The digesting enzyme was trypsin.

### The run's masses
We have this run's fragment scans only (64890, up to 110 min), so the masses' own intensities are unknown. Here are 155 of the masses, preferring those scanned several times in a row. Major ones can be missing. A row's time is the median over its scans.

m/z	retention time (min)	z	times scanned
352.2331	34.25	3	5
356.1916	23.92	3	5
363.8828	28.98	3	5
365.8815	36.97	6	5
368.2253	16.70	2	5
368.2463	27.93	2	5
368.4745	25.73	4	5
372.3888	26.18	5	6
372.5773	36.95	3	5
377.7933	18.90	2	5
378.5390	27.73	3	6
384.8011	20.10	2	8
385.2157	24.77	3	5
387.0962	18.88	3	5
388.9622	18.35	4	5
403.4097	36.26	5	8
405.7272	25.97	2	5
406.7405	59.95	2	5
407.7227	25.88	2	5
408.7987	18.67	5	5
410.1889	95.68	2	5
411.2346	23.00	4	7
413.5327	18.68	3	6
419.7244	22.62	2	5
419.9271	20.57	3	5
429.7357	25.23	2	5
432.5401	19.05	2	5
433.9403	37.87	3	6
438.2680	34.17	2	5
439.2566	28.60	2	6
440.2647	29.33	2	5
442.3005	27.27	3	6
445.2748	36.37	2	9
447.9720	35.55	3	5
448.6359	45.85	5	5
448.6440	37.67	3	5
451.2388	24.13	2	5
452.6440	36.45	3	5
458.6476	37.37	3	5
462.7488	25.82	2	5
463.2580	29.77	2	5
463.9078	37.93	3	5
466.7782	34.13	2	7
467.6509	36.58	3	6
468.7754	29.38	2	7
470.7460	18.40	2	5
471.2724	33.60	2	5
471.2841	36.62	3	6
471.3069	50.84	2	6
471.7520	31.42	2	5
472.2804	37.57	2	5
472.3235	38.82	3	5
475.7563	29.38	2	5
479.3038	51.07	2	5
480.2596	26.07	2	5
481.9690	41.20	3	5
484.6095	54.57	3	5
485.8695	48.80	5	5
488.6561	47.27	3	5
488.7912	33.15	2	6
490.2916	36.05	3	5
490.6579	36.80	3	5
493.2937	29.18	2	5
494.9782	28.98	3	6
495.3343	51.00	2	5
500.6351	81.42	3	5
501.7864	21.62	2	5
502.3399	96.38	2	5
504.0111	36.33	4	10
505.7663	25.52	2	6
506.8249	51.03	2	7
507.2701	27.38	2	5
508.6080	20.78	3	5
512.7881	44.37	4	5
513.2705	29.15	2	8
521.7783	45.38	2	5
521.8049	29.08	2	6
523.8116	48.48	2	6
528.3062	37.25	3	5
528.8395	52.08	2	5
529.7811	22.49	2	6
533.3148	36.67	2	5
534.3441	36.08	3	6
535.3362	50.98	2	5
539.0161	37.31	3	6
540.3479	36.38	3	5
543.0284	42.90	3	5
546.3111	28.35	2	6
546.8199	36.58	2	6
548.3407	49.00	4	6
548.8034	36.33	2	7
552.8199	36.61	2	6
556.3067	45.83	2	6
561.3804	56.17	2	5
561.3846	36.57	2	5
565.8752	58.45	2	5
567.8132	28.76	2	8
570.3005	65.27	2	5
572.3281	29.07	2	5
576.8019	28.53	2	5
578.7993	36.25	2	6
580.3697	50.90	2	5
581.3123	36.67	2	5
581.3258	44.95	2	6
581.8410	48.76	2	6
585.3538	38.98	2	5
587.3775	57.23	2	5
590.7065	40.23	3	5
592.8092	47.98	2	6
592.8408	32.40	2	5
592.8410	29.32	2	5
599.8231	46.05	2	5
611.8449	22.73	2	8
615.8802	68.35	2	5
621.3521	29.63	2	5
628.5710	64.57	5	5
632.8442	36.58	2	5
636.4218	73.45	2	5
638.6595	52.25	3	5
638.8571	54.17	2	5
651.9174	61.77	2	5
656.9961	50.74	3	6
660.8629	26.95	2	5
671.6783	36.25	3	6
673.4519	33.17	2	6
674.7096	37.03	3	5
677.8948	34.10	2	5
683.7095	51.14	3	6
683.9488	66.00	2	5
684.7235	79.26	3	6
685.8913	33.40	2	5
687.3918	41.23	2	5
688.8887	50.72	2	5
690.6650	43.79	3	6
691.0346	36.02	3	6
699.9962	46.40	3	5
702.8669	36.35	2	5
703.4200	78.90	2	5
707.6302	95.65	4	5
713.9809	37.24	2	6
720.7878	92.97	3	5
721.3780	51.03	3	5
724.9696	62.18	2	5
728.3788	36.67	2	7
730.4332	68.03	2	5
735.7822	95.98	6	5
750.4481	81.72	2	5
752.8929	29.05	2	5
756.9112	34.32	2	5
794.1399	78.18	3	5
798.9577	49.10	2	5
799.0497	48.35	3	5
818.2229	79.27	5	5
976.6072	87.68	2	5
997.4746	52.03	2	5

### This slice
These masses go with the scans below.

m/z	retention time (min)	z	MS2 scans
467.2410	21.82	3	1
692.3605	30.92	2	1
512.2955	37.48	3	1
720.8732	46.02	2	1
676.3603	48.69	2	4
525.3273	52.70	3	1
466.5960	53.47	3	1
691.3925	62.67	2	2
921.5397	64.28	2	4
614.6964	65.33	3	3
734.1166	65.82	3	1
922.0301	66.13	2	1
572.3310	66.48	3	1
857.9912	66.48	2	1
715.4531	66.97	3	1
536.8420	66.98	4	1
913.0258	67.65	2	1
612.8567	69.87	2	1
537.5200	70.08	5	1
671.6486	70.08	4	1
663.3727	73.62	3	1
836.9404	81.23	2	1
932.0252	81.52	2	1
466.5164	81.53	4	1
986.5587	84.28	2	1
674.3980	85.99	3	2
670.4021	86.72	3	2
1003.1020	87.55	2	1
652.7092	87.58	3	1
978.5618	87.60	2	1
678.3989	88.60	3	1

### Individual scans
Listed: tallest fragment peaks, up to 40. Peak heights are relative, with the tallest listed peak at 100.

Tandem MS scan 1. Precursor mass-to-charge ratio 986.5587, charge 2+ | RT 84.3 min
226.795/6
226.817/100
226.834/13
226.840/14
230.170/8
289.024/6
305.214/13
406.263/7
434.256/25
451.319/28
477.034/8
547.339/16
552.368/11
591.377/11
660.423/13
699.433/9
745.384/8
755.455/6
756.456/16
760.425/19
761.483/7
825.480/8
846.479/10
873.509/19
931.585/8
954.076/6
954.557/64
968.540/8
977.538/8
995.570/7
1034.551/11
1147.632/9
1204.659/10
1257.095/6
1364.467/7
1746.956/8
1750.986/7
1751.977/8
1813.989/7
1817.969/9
Candidate sequences:
1. [TMTpro]-EILGEMGLGLGM[Oxidation]K[TMTpro] - high, 99%
What each peak is: 305.214 = tag ion, 406.263 = a1, 434.256 = b1, 451.319 = y1, 547.339 = b2, 591.377 = y3-CH4SO, 660.423 = b3, 699.433 = b4-H2O, 761.483 = y5-CH4SO, 825.480 = y5, 846.479 = b5, 931.585 = y7-CH4SO, 954.557 = precursor-CH4SO 2+, 1034.551 = b7, 1147.632 = b8, 1204.659 = b9

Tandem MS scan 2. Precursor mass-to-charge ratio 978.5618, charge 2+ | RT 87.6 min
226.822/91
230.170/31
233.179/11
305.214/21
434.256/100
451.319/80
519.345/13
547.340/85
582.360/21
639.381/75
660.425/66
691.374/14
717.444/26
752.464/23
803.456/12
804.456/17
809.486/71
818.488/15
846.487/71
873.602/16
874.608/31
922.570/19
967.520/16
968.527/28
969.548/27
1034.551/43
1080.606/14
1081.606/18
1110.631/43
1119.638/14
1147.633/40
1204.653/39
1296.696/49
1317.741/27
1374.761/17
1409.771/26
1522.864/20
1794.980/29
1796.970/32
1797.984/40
Compared with scan 1, the neutral mass is about 15.99 Da lighter. Shared peaks include scan 1's b1, b2, b3, b5, b7, b8, b9 and y1. Moved by the same mass: scan 1's y5 to 809.486.
Candidate sequences:
1. [TMTpro]-EILGEMGLGLGMK[TMTpro] - high, 99%
What each peak is: 305.214 = tag ion, 434.256 = b1, 451.319 = y1, 519.345 = a2, 547.340 = b2, 582.360 = y2, 639.381 = y3, 660.425 = b3, 717.444 = b4, 752.464 = y4, 809.486 = y5, 818.488 = a5, 846.487 = b5, 922.570 = y6, 969.548 = precursor-H2O 2+, 1034.551 = b7, 1110.631 = y8, 1119.638 = a8, 1147.633 = b8, 1204.653 = b9, 1296.696 = y10, 1317.741 = b10, 1374.761 = b11, 1409.771 = y11, 1522.864 = y12

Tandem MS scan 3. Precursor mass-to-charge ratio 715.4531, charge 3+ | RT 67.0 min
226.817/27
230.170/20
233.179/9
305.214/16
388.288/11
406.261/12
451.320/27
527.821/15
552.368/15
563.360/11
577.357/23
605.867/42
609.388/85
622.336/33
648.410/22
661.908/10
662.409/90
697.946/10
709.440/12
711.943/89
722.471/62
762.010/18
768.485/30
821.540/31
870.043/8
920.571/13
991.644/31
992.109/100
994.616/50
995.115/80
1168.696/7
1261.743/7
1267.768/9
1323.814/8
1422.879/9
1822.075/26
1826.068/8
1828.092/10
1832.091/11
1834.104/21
Candidate sequences:
1. [TMTpro]-TTDK[TMTpro]VGLVIGTK[TMTpro] - high, 99%
What each peak is: 305.214 = tag ion, 406.261 = b1, 451.320 = y1, 527.821 = b4 2+, 552.368 = y2, 577.357 = b5 2+, 605.867 = b6 2+, 609.388 = y3, 622.336 = b3, 662.409 = b7 2+, 711.943 = b8 2+, 722.471 = y4, 762.010 = y9 2+, 768.485 = b9 2+, 821.540 = y5, 870.043 = y11 2+, 991.644 = y7, 1323.814 = b7, 1422.879 = b8

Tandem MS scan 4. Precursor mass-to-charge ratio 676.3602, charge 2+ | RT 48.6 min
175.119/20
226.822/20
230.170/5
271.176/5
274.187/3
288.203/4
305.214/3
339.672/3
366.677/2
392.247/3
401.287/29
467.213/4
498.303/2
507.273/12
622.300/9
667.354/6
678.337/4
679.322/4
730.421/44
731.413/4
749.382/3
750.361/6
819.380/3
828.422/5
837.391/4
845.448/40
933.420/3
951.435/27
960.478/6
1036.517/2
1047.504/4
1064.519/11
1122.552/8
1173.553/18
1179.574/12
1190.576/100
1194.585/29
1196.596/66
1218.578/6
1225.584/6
Candidate sequences:
1. [TMTpro]-SDN[Deamidated]GASNLLR - high, 99%
What each peak is: 175.119 = y1, 271.176 = y2-NH3, 288.203 = y2, 305.214 = tag ion, 392.247 = b1, 401.287 = y3, 498.303 = y4-NH3, 507.273 = b2, 622.300 = b3, 667.354 = precursor-H2O 2+, 679.322 = b4, 730.421 = y7, 750.361 = b5, 819.380 = b6-H2O, 828.422 = y8-NH3, 837.391 = b6, 845.448 = y8, 933.420 = b7-H2O, 951.435 = b7, 960.478 = y9, 1036.517 = a8, 1064.519 = b8

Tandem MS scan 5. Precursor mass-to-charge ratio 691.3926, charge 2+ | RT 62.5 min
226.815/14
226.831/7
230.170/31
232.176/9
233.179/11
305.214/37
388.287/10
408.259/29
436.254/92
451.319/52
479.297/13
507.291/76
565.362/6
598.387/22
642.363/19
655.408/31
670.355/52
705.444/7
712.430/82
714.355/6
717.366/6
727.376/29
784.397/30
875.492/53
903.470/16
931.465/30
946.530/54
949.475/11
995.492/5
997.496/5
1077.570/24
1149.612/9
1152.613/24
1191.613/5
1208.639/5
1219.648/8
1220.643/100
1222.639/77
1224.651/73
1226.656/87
Candidate sequences:
1. [TMTpro]-MAYGGFK[TMTpro] - high, 99%
What each peak is: 305.214 = tag ion, 408.259 = a1, 436.254 = b1, 451.319 = y1, 479.297 = a2, 507.291 = b2, 598.387 = y2, 642.363 = a3, 655.408 = y3, 670.355 = b3, 712.430 = y4, 727.376 = b4, 784.397 = b5, 875.492 = y5, 903.470 = a6, 931.465 = b6, 946.530 = y6

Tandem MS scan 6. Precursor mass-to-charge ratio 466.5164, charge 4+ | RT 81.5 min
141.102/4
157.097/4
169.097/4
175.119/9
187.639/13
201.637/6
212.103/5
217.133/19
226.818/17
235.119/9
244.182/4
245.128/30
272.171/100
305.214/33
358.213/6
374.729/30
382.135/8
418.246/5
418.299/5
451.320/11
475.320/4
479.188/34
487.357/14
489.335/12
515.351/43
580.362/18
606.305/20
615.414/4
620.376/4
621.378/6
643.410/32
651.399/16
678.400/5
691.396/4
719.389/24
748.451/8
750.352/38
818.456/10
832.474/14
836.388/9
Candidate sequences:
1. [TMTpro]-PIQLPFIPHEDPR - medium, 70%
2. another sequence or form - very low, 30%
What each peak is: 175.119 = y1, 272.171 = y2, 305.214 = tag ion, 358.213 = internal-LPF, 382.135 = internal-HED, 479.188 = internal-PHED, 487.357 = a2, 515.351 = b2, 615.414 = a3, 643.410 = b3, 750.352 = y6

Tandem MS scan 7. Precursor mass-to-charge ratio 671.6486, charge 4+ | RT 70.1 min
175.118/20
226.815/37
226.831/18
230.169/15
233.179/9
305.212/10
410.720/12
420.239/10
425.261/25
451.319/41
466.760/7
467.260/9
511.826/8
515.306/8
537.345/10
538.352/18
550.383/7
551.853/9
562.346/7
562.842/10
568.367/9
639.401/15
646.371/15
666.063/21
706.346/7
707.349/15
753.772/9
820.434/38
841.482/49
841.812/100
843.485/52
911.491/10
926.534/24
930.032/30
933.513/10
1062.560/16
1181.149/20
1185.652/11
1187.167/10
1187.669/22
Candidate sequences:
1. [TMTpro]-DK[TMTpro]GLLTAFAEGK[TMTpro]DIHR - fairly high, 90%
What each peak is: 175.118 = y1, 305.212 = tag ion, 420.239 = b1, 425.261 = y3, 511.826 = b4 2+, 515.306 = y6 2+, 568.367 = b5 2+, 753.772 = b13 3+

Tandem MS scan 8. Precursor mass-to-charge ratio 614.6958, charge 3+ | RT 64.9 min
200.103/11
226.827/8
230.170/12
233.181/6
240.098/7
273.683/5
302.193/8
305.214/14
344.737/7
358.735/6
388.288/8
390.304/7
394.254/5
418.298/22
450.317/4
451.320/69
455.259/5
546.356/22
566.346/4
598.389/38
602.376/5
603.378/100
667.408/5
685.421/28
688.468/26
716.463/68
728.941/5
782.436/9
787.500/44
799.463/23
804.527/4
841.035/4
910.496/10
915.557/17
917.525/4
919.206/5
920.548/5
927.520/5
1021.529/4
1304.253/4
Candidate sequences:
1. [TMTpro]-LQGIAQQNSFK[TMTpro] - high, 99%
What each peak is: 200.103 = internal-AQ, 305.214 = tag ion, 390.304 = a1, 418.298 = b1, 451.320 = y1, 455.259 = y5-H2O 2+, 546.356 = b2, 598.389 = y2, 603.378 = b3, 667.408 = y3-H2O, 685.421 = y3, 688.468 = a4, 716.463 = b4, 782.436 = y4-NH3, 787.500 = b5, 799.463 = y4, 910.496 = y5-NH3, 915.557 = b6, 927.520 = y5

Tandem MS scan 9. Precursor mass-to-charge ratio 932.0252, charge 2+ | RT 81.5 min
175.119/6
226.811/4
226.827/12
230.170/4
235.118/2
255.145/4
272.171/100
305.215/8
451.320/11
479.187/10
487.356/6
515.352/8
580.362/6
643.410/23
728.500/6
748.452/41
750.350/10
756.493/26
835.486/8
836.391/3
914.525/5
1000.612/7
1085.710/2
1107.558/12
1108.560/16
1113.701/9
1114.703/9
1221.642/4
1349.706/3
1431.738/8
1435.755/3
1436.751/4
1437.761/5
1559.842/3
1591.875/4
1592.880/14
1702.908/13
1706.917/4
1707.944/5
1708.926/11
Candidate sequences:
1. [TMTpro]-PIQLPFIPHEDPR - high, 99%
What each peak is: 175.119 = y1, 235.118 = internal-PH, 255.145 = y2-NH3, 272.171 = y2, 305.215 = tag ion, 479.187 = internal-PHED, 487.356 = a2, 515.352 = b2, 643.410 = b3, 728.500 = a4, 750.350 = y6, 756.493 = b4, 1000.612 = b6, 1085.710 = a7, 1107.558 = y9, 1108.560 = y9 isotope, 1113.701 = b7, 1114.703 = b7 isotope, 1591.875 = b11

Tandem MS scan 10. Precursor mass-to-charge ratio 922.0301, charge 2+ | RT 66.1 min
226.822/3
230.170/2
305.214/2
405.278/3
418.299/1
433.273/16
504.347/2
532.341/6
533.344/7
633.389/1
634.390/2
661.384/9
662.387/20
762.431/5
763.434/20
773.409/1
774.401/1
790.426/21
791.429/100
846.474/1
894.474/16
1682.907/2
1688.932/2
Candidate sequences:
1. [TMTpro]-LQGIAQQ[Deamidated]NSFK[TMTpro] - very low, 10%
2. [TMTpro]-LQGIAQ[Deamidated]QNSFK[TMTpro] - very low, 10%
3. [TMTpro]-LQGIAQQN[Deamidated]SFK[TMTpro] - very low, 10%
4. [TMTpro]-LQ[Deamidated]GIAQQNSFK[TMTpro] - very low, 5%
5. another sequence or form - medium, 65%
These differ only in where the modification sits.
What each peak is (top candidate): 305.214 = tag ion, 418.299 = b1

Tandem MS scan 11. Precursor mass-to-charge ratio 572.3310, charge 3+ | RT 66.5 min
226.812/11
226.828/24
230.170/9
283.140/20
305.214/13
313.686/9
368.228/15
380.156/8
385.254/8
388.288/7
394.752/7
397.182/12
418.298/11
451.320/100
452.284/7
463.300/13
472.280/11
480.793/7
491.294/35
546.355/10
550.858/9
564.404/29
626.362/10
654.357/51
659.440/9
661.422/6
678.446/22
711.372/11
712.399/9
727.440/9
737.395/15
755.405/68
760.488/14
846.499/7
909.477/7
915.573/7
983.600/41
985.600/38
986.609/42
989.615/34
Candidate sequences:
1. [TMTpro]-WYTPGQNIK[TMTpro] - high, 99%
What each peak is: 283.140 = internal-PGQ, 305.214 = tag ion, 397.182 = internal-PGQN, 451.320 = y1, 463.300 = a1, 472.280 = y6-NH3 2+, 480.793 = y6 2+, 491.294 = b1, 564.404 = y2, 626.362 = a2, 654.357 = b2, 661.422 = y3-NH3, 678.446 = y3, 737.395 = b3-H2O, 755.405 = b3, 846.499 = y5-NH3, 909.477 = b5

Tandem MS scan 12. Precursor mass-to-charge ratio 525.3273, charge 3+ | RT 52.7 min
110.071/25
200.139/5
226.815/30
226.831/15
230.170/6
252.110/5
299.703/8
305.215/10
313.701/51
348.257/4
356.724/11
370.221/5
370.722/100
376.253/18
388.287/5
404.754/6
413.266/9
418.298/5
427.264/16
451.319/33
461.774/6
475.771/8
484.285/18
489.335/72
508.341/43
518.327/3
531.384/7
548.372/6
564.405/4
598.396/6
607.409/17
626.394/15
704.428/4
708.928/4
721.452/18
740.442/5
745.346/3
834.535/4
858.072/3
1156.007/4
Candidate sequences:
1. [TMTpro]-ALHNLNVGK[TMTpro] - high, 99%
What each peak is: 110.071 = imm H, 252.110 = internal-HN, 305.215 = tag ion, 313.701 = b3 2+, 348.257 = a1, 370.722 = b4 2+, 376.253 = b1, 427.264 = b5 2+, 451.319 = y1, 475.771 = b6-NH3 2+, 484.285 = b6 2+, 489.335 = b2, 508.341 = y2, 598.396 = a3, 607.409 = y3, 626.394 = b3, 704.428 = y4-NH3, 721.452 = y4, 740.442 = b4, 834.535 = y5

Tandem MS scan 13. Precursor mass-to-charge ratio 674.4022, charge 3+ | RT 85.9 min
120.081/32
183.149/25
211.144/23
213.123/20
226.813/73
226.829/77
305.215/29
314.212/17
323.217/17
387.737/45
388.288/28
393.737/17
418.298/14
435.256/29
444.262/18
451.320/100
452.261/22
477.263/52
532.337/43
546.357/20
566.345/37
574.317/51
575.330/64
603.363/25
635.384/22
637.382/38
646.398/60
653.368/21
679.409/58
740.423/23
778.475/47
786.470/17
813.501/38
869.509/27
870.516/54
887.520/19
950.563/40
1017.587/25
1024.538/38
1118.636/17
Candidate sequences:
1. [TMTpro]-GDPVITIAPLSW[Oxidation]K[TMTpro] - medium, 75%
2. another sequence or form - very low, 25%
What each peak is: 305.215 = tag ion, 451.320 = y1, 477.263 = b2, 574.317 = b3, 635.384 = y2-H2O, 740.423 = y3, 786.470 = b5, 869.509 = b6-H2O, 887.520 = b6, 950.563 = y5

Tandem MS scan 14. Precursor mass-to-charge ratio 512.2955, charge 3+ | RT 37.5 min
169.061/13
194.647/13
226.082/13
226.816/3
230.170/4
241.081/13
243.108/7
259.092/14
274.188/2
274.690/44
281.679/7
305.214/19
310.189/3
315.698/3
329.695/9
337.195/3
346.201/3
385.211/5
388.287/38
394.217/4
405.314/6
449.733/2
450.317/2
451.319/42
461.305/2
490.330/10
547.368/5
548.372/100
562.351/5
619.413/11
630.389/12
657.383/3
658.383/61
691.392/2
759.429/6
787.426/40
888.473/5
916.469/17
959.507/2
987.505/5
Candidate sequences:
1. [TMTpro]-NP[Oxidation]ASPEAPK[TMTpro] - very low, 15%
2. [TMTpro]-NPASP[Oxidation]EAPK[TMTpro] - very low, 15%
3. another sequence or form - medium, 70%
These differ only in where the modification sits.
What each peak is (top candidate): 274.690 = y2 2+, 305.214 = tag ion, 451.319 = y1, 548.372 = y2, 619.413 = y3, 759.429 = a5, 787.426 = b5, 888.473 = a6, 916.469 = b6, 959.507 = a7, 987.505 = b7

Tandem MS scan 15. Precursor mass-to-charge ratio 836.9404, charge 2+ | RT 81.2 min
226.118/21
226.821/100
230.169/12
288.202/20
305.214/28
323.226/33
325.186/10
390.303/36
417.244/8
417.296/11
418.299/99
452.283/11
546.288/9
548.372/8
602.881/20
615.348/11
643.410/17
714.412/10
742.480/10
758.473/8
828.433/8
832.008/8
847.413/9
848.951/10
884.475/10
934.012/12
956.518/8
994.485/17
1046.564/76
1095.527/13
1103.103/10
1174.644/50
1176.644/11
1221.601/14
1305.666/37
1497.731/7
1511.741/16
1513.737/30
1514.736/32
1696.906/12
Candidate sequences:
1. [TMTpro]-FYVQNWIENR - fairly high, 90%
What each peak is: 305.214 = tag ion, 452.283 = b1, 615.348 = b2, 714.412 = b3, 828.433 = precursor-NH3 2+, 956.518 = b5, 1221.601 = y9

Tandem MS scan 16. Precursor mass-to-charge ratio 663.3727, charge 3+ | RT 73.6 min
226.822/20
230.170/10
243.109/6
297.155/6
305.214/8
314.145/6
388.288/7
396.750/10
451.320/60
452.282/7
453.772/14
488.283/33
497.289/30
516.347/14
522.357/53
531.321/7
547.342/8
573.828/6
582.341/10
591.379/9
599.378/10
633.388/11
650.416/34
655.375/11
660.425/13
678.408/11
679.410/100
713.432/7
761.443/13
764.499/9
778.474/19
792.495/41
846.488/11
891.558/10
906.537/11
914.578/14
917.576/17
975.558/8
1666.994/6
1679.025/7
Compared with scan 1, this peptide measures about 15.99 Da heavier. Shared peaks include scan 1's b2, b3, b5 and y1.
Candidate sequences:
1. [TMTpro]-EILGEM[Oxidation]GLGLGM[Oxidation]K[TMTpro] - fairly high, 90%
What each peak is: 305.214 = tag ion, 451.320 = y1, 547.342 = b2, 591.379 = y3-CH4SO, 655.375 = y3, 660.425 = b3, 846.488 = b5

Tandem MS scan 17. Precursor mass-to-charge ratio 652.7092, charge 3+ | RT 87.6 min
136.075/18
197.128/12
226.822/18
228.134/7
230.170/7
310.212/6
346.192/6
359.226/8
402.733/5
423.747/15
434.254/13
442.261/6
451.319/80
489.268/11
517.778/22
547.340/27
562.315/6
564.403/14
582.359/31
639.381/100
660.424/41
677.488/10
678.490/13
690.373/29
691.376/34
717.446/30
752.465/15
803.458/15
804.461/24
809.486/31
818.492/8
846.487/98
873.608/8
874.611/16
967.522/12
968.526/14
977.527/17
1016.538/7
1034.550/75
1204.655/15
The same neutral mass as scan 2, at another charge and at about the same time. Shared peaks include scan 2's b5, b7, b9, y1, y2, y3, y4 and y5.
Candidate sequences:
1. [TMTpro]-EILGEMGLGLGMK[TMTpro] - high, 99%
What each peak is: 228.134 = internal-GLG, 434.254 = b1, 451.319 = y1, 547.340 = b2, 582.359 = y2, 639.381 = y3, 660.424 = b3, 717.446 = b4, 752.465 = y4, 809.486 = y5, 818.492 = a5, 846.487 = b5, 977.527 = b6, 1016.538 = b7-H2O, 1034.550 = b7, 1204.655 = b9
Likely interfering peptide: [TMTpro]-GAEQIYIPVLIK[TMTpro] (3+), giving 562.315 = b3, 564.403 = y2, 677.488 = y3, 690.373 = b4, 803.458 = b5, 873.608 = y5

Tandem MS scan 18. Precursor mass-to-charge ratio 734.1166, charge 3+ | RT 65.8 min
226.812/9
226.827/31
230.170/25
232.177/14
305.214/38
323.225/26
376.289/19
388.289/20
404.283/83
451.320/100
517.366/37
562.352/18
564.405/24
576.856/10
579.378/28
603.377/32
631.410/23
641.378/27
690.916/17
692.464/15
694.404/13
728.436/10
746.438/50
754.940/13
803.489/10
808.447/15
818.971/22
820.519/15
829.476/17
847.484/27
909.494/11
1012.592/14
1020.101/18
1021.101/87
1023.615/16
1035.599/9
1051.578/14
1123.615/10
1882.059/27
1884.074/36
Candidate sequences:
1. [TMTpro]-GMLNK[TMTpro]EVQQLK[TMTpro] - high, 99%
What each peak is: 305.214 = tag ion, 451.320 = y1, 564.405 = y2, 576.856 = b5 2+, 641.378 = b6 2+, 690.916 = b7 2+, 692.464 = y3, 728.436 = precursor-NH3 3+, 754.940 = b8 2+, 803.489 = y4-NH3, 818.971 = b9 2+, 820.519 = y4

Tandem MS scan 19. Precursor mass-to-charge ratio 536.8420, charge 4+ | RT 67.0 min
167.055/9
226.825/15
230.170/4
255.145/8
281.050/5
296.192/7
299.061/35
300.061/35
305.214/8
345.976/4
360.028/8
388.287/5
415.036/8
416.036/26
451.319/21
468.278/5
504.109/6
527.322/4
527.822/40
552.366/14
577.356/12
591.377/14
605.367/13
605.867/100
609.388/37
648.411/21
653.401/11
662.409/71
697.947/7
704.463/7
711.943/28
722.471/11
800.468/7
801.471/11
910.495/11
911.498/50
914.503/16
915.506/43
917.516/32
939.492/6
Same neutral mass as scan 3, at another charge and at about the same time. Recurring here: scan 3's b5 2+, b6 2+, b7 2+, b8 2+, y1, y2, y3 and y4.
Candidate sequences:
1. [TMTpro]-TTDK[TMTpro]VGLVIGTK[TMTpro] - high, 99%
What each peak is: 296.192 = y3-H2O 2+, 305.214 = tag ion, 451.319 = y1, 527.822 = b4 2+, 552.366 = y2, 577.356 = b5 2+, 591.377 = y3-H2O, 605.867 = b6 2+, 609.388 = y3, 653.401 = b7-H2O 2+, 662.409 = b7 2+, 704.463 = y4-H2O, 711.943 = b8 2+, 722.471 = y4

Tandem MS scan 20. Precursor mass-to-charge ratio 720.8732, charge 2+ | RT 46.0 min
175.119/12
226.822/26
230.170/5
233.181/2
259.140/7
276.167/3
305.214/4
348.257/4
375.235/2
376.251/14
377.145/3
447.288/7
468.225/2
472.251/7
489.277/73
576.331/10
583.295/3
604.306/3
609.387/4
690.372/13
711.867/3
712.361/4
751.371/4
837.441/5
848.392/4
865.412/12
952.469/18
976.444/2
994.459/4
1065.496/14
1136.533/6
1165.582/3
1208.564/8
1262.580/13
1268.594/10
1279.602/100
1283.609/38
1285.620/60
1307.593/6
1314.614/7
Candidate sequences:
1. [TMTpro]-AAENFDNVTR - high, 99%
What each peak is: 175.119 = y1, 259.140 = y2-NH3, 276.167 = y2, 305.214 = tag ion, 348.257 = a1, 375.235 = y3, 376.251 = b1, 377.145 = internal-NFD, 447.288 = b2, 472.251 = y4-NH3, 489.277 = y4, 576.331 = b3, 604.306 = y5, 690.372 = b4, 711.867 = precursor-H2O 2+, 712.361 = precursor-NH3 2+, 751.371 = y6, 837.441 = b5, 848.392 = y7-NH3, 865.412 = y7, 952.469 = b6, 976.444 = y8-H2O, 994.459 = y8, 1065.496 = y9, 1165.582 = b8

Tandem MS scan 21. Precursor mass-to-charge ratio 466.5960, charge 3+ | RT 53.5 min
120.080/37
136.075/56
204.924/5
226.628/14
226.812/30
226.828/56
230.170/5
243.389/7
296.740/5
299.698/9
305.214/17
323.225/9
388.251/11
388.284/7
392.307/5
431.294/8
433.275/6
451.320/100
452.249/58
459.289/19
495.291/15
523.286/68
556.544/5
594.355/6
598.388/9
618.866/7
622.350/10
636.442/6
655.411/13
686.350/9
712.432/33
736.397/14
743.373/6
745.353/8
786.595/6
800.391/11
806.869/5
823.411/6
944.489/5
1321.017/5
Against scan 5, this peptide measures about 16.00 Da heavier. Recurring here: that scan's y1, y2, y3 and y4. Moved by the same mass: that scan's b1 to 452.249, b2 to 523.286, b3 to 686.350, b4 to 743.373, b5 to 800.391.
Candidate sequences:
1. [TMTpro]-M[Oxidation]AYGGFK[TMTpro] - high, 99%
What each peak is: 120.080 = imm F, 136.075 = imm Y, 299.698 = y2 2+, 305.214 = tag ion, 451.320 = y1, 452.249 = b1, 459.289 = b2-CH4SO, 495.291 = a2, 523.286 = b2, 598.388 = y2, 622.350 = b3-CH4SO, 655.411 = y3, 686.350 = b3, 712.432 = y4, 736.397 = b5-CH4SO, 743.373 = b4, 800.391 = b5

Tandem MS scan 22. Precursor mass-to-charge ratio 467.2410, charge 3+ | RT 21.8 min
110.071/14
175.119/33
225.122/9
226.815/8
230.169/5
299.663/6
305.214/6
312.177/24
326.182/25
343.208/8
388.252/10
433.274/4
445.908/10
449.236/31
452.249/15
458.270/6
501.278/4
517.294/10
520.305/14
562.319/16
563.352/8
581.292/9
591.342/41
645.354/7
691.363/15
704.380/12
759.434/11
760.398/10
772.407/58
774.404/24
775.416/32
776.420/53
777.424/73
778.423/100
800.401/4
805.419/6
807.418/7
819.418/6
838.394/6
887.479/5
Candidate sequences:
1. [TMTpro]-M[Oxidation]EQELHHR - high, 99%
What each peak is: 110.071 = imm H, 175.119 = y1, 225.122 = y3 2+, 305.214 = tag ion, 312.177 = y2, 445.908 = precursor-CH4SO 3+, 449.236 = y3, 452.249 = b1, 517.294 = b2-CH4SO, 562.319 = y4, 581.292 = b2, 645.354 = b3-CH4SO, 691.363 = y5, 819.418 = y6, 838.394 = b4, 887.479 = b5-CH4SO

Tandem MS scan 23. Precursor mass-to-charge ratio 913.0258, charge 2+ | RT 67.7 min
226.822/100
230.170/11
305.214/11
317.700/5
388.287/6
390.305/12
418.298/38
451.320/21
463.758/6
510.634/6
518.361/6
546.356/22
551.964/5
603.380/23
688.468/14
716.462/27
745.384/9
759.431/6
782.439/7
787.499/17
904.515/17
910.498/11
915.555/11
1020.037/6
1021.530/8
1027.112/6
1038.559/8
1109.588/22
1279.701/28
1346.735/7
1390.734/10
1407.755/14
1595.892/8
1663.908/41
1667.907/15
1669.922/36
Against scan 8, the neutral mass is about 17.03 Da lighter. Recurring here: scan 8's b1, b2, b3, b4, b5, b6 and y1. Shifted by that mass: that scan's y4 to 782.439, y5 to 910.498.
Candidate sequences:
1. [TMTpro]-LQGIAQQN[Ammonia-loss]SFK[TMTpro] - medium, 65%
2. [TMTpro]-LQGIAQQ[Ammonia-loss]NSFK[TMTpro] - very low, 10%
3. another sequence or form - very low, 25%
These differ only in where the modification sits.
What each peak is (top candidate): 305.214 = tag ion, 390.305 = a1, 418.298 = b1, 451.320 = y1, 518.361 = a2, 546.356 = b2, 603.380 = b3, 688.468 = a4, 716.462 = b4, 782.439 = y4, 787.499 = b5, 904.515 = precursor-NH3 2+, 910.498 = y5, 915.555 = b6, 1021.530 = y6-NH3, 1038.559 = y6, 1109.588 = y7, 1279.701 = y9, 1390.734 = y10-NH3, 1407.755 = y10

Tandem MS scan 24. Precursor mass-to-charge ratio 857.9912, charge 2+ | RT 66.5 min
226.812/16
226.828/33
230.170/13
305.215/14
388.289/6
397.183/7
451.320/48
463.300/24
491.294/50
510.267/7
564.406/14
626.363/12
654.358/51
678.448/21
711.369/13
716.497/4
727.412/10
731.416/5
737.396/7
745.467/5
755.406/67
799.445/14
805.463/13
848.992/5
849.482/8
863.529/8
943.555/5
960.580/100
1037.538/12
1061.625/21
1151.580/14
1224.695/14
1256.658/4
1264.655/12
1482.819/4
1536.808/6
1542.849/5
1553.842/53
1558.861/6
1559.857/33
The same neutral mass as scan 11, at another charge and at about the same time. Recurring here: that scan's b1, b2, b3, y1, y2 and y3.
Candidate sequences:
1. [TMTpro]-WYTPGQNIK[TMTpro] - high, 99%
What each peak is: 305.215 = tag ion, 397.183 = internal-PGQN, 451.320 = y1, 463.300 = a1, 491.294 = b1, 510.267 = internal-PGQNI, 564.406 = y2, 626.363 = a2, 654.358 = b2, 678.448 = y3, 727.412 = a3, 737.396 = b3-H2O, 755.406 = b3, 848.992 = precursor-H2O 2+, 849.482 = precursor-NH3 2+, 863.529 = y5, 943.555 = y6-NH3, 960.580 = y6, 1037.538 = b6, 1061.625 = y7, 1151.580 = b7, 1224.695 = y8, 1264.655 = b8

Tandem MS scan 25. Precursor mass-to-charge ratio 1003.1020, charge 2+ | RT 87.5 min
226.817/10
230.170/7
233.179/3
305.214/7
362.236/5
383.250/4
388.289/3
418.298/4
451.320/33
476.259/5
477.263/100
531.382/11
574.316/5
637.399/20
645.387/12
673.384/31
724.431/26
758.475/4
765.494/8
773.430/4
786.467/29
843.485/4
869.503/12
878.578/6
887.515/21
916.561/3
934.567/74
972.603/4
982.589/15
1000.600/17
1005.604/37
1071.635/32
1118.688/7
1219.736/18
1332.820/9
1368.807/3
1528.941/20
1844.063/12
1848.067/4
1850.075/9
Candidate sequences:
1. [TMTpro]-GDPVITIAPLSWK[TMTpro] - high, 99%
What each peak is: 305.214 = tag ion, 362.236 = b1, 451.320 = y1, 477.263 = b2, 574.316 = b3, 637.399 = y2, 645.387 = a4, 673.384 = b4, 724.431 = y3, 758.475 = a5, 786.467 = b5, 869.503 = b6-H2O, 887.515 = b6, 916.561 = y5-H2O, 934.567 = y5, 972.603 = a7, 982.589 = b7-H2O, 1000.600 = b7, 1005.604 = y6, 1071.635 = b8, 1118.688 = y7, 1219.736 = y8, 1332.820 = y9, 1368.807 = b11, 1528.941 = y11

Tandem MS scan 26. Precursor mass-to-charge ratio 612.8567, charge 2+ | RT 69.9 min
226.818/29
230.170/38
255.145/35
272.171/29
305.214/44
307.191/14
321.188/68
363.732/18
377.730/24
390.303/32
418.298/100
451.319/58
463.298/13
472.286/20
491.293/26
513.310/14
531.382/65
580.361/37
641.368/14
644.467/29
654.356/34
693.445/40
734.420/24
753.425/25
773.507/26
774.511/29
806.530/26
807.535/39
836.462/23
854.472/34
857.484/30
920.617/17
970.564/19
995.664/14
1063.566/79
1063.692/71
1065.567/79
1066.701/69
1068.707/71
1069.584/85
Candidate sequences:
1. [TMTpro]-WYVTVPR - high, 99%
What each peak is: 255.145 = y2-NH3, 272.171 = y2, 305.214 = tag ion, 463.298 = a1, 472.286 = y4, 491.293 = b1, 654.356 = b2, 734.420 = y6, 753.425 = b3, 836.462 = b4-H2O, 854.472 = b4

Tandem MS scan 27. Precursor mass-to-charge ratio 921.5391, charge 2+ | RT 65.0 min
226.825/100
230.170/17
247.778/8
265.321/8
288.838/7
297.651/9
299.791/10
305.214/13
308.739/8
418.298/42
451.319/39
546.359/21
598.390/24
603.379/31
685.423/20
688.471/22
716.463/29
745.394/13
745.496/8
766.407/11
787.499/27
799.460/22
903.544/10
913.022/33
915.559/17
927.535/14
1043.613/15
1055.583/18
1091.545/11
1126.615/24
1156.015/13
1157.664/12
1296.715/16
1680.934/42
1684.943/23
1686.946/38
The same neutral mass as scan 8, at another charge and at about the same time. The peaks in common include that scan's b4, b5, b6, y1, y2, y3, y4 and y5.
Candidate sequences:
1. [TMTpro]-LQGIAQQNSFK[TMTpro] - high, 99%
What each peak is: 305.214 = tag ion, 418.298 = b1, 451.319 = y1, 546.359 = b2, 598.390 = y2, 603.379 = b3, 685.423 = y3, 688.471 = a4, 716.463 = b4, 787.499 = b5, 799.460 = y4, 913.022 = precursor-NH3 2+, 915.559 = b6, 927.535 = y5, 1043.613 = b7, 1055.583 = y6, 1126.615 = y7, 1157.664 = b8, 1296.715 = y9

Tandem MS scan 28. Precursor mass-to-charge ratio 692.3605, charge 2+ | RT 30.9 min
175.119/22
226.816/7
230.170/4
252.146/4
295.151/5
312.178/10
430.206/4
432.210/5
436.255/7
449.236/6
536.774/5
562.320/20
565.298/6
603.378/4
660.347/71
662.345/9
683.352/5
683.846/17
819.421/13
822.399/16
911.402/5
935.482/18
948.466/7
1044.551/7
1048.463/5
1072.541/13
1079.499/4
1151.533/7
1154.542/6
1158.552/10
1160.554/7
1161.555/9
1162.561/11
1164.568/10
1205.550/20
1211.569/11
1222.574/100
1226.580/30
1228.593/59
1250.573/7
Compared with scan 22, the neutral mass is about 15.99 Da lighter. Shared peaks include that scan's y1, y2, y3, y4 and y6. Moved by the same mass: scan 22's b1 to 436.255, b2 to 565.298, b4 to 822.399.
Candidate sequences:
1. [TMTpro]-MEQELHHR - high, 99%
What each peak is: 175.119 = y1, 295.151 = y2-NH3, 312.178 = y2, 432.210 = y3-NH3, 436.255 = b1, 449.236 = y3, 536.774 = b6 2+, 562.320 = y4, 565.298 = b2, 683.352 = precursor-H2O 2+, 683.846 = precursor-NH3 2+, 819.421 = y6, 822.399 = b4, 935.482 = b5, 948.466 = y7, 1044.551 = a6, 1072.541 = b6

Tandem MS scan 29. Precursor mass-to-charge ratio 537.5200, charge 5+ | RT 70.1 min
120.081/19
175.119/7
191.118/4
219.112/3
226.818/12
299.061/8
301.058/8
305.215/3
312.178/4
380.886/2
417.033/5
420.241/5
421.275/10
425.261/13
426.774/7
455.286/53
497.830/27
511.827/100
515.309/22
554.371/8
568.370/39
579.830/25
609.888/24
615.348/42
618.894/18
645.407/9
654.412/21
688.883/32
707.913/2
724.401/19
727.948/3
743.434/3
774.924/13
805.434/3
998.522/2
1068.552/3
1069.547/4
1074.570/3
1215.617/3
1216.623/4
The same neutral mass as scan 7, in a different charge state and at about the same time. Shared peaks include that scan's b1, b4 2+, b5 2+, y1, y3 and y6 2+.
Candidate sequences:
1. [TMTpro]-DK[TMTpro]GLLTAFAEGK[TMTpro]DIHR - high, 99%
What each peak is: 120.081 = imm F, 175.119 = y1, 191.118 = internal-AF-CO, 219.112 = internal-AF, 305.215 = tag ion, 312.178 = y2, 420.241 = b1, 425.261 = y3, 426.774 = b2 2+, 455.286 = b3 2+, 511.827 = b4 2+, 515.309 = y6 2+, 568.370 = b5 2+, 579.830 = y7 2+, 609.888 = b6-H2O 2+, 615.348 = y8 2+, 618.894 = b6 2+, 645.407 = b7-H2O 2+, 654.412 = b7 2+, 688.883 = y9 2+, 724.401 = y10 2+, 727.948 = b8 2+, 774.924 = y11 2+

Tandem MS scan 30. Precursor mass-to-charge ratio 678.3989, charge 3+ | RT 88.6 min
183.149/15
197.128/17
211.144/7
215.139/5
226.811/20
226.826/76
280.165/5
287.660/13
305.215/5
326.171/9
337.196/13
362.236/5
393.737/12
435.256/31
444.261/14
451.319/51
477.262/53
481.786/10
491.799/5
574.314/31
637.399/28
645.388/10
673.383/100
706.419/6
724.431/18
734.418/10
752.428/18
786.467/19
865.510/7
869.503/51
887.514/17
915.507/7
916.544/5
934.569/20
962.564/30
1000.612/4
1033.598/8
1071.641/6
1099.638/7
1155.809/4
Compared with scan 25, the neutral mass is about 27.99 Da heavier. The peaks in common include scan 25's b2, b3, b4, b5, b6, b8, y1 and y2. Moved by the same mass: scan 25's y3 to 752.428, y5 to 962.564, y6 to 1033.598.
Candidate sequences:
1. [TMTpro]-GDPVITIAPLS[Formyl]WK[TMTpro] - fairly high, 85%
2. another sequence or form - very low, 15%
What each peak is: 183.149 = internal-PL-CO, 197.128 = internal-PV, 211.144 = internal-PL, 215.139 = internal-IT, 305.215 = tag ion, 326.171 = internal-PLS[Formyl], 362.236 = b1, 451.319 = y1, 477.262 = b2, 481.786 = y5 2+, 574.314 = b3, 637.399 = y2, 645.388 = a4, 673.383 = b4, 734.418 = y3-H2O, 752.428 = y3, 786.467 = b5, 865.510 = y4, 869.503 = b6-H2O, 887.514 = b6, 962.564 = y5, 1033.598 = y6, 1071.641 = b8

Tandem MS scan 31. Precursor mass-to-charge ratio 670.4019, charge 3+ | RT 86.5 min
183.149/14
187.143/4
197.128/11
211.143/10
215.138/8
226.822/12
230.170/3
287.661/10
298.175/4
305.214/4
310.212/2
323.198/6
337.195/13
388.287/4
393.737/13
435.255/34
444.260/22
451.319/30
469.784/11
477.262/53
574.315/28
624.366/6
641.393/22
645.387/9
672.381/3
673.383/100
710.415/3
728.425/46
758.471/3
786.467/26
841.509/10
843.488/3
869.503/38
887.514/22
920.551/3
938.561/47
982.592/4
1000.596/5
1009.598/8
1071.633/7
Against scan 25, the neutral mass is about 3.99 Da heavier. Shared peaks include scan 25's b2, b3, b4, b5, b6, b7, b8 and y1. Shifted by that mass: that scan's y2 to 641.393, y3 to 728.425, y5 to 938.561, y6 to 1009.598.
Candidate sequences:
1. [TMTpro]-GDPVITIAPLSW[Trp->Kynurenin]K[TMTpro] - fairly high, 90%
What each peak is: 183.149 = internal-PL-CO, 187.143 = internal-IT-CO, 197.128 = internal-PV, 211.143 = internal-PL, 215.138 = internal-IT, 298.175 = internal-PLS, 305.214 = tag ion, 310.212 = internal-PVI, 451.319 = y1, 469.784 = y5 2+, 477.262 = b2, 574.315 = b3, 624.366 = y2-NH3, 641.393 = y2, 645.387 = a4, 673.383 = b4, 710.415 = y3-H2O, 728.425 = y3, 758.471 = a5, 786.467 = b5, 841.509 = y4, 869.503 = b6-H2O, 887.514 = b6, 920.551 = y5-H2O, 938.561 = y5, 982.592 = b7-H2O, 1000.596 = b7, 1009.598 = y6, 1071.633 = b8

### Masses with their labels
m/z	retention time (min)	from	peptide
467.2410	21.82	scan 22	[TMTpro]-M[Oxidation]EQELHHR
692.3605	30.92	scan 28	[TMTpro]-MEQELHHR
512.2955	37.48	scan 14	[TMTpro]-NP[Oxidation]ASPEAPK[TMTpro] (only a guess)
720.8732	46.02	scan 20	[TMTpro]-AAENFDNVTR
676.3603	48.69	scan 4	[TMTpro]-SDN[Deamidated]GASNLLR
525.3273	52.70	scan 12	[TMTpro]-ALHNLNVGK[TMTpro]
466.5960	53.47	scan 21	[TMTpro]-M[Oxidation]AYGGFK[TMTpro]
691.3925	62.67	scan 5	[TMTpro]-MAYGGFK[TMTpro]
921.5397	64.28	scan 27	[TMTpro]-LQGIAQQNSFK[TMTpro]
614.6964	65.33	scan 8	[TMTpro]-LQGIAQQNSFK[TMTpro]
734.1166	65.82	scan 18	[TMTpro]-GMLNK[TMTpro]EVQQLK[TMTpro]
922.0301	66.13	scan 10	[TMTpro]-LQGIAQQ[Deamidated]NSFK[TMTpro] (only a guess)
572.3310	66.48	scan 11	[TMTpro]-WYTPGQNIK[TMTpro]
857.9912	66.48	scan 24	[TMTpro]-WYTPGQNIK[TMTpro]
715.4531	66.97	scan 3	[TMTpro]-TTDK[TMTpro]VGLVIGTK[TMTpro]
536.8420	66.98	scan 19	[TMTpro]-TTDK[TMTpro]VGLVIGTK[TMTpro]
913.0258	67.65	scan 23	[TMTpro]-LQGIAQQN[Ammonia-loss]SFK[TMTpro] (uncertain)
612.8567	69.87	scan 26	[TMTpro]-WYVTVPR
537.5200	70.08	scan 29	[TMTpro]-DK[TMTpro]GLLTAFAEGK[TMTpro]DIHR
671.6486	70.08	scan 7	[TMTpro]-DK[TMTpro]GLLTAFAEGK[TMTpro]DIHR
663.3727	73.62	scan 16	[TMTpro]-EILGEM[Oxidation]GLGLGM[Oxidation]K[TMTpro]
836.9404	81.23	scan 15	[TMTpro]-FYVQNWIENR
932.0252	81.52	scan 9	[TMTpro]-PIQLPFIPHEDPR
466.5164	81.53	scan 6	[TMTpro]-PIQLPFIPHEDPR (uncertain)
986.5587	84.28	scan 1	[TMTpro]-EILGEMGLGLGM[Oxidation]K[TMTpro]
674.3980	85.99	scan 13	[TMTpro]-GDPVITIAPLSW[Oxidation]K[TMTpro] (uncertain)
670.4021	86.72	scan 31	[TMTpro]-GDPVITIAPLSW[Trp->Kynurenin]K[TMTpro]
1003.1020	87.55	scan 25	[TMTpro]-GDPVITIAPLSWK[TMTpro]
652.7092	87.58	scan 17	[TMTpro]-EILGEMGLGLGMK[TMTpro]
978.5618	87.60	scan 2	[TMTpro]-EILGEMGLGLGMK[TMTpro]
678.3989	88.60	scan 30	[TMTpro]-GDPVITIAPLS[Formyl]WK[TMTpro]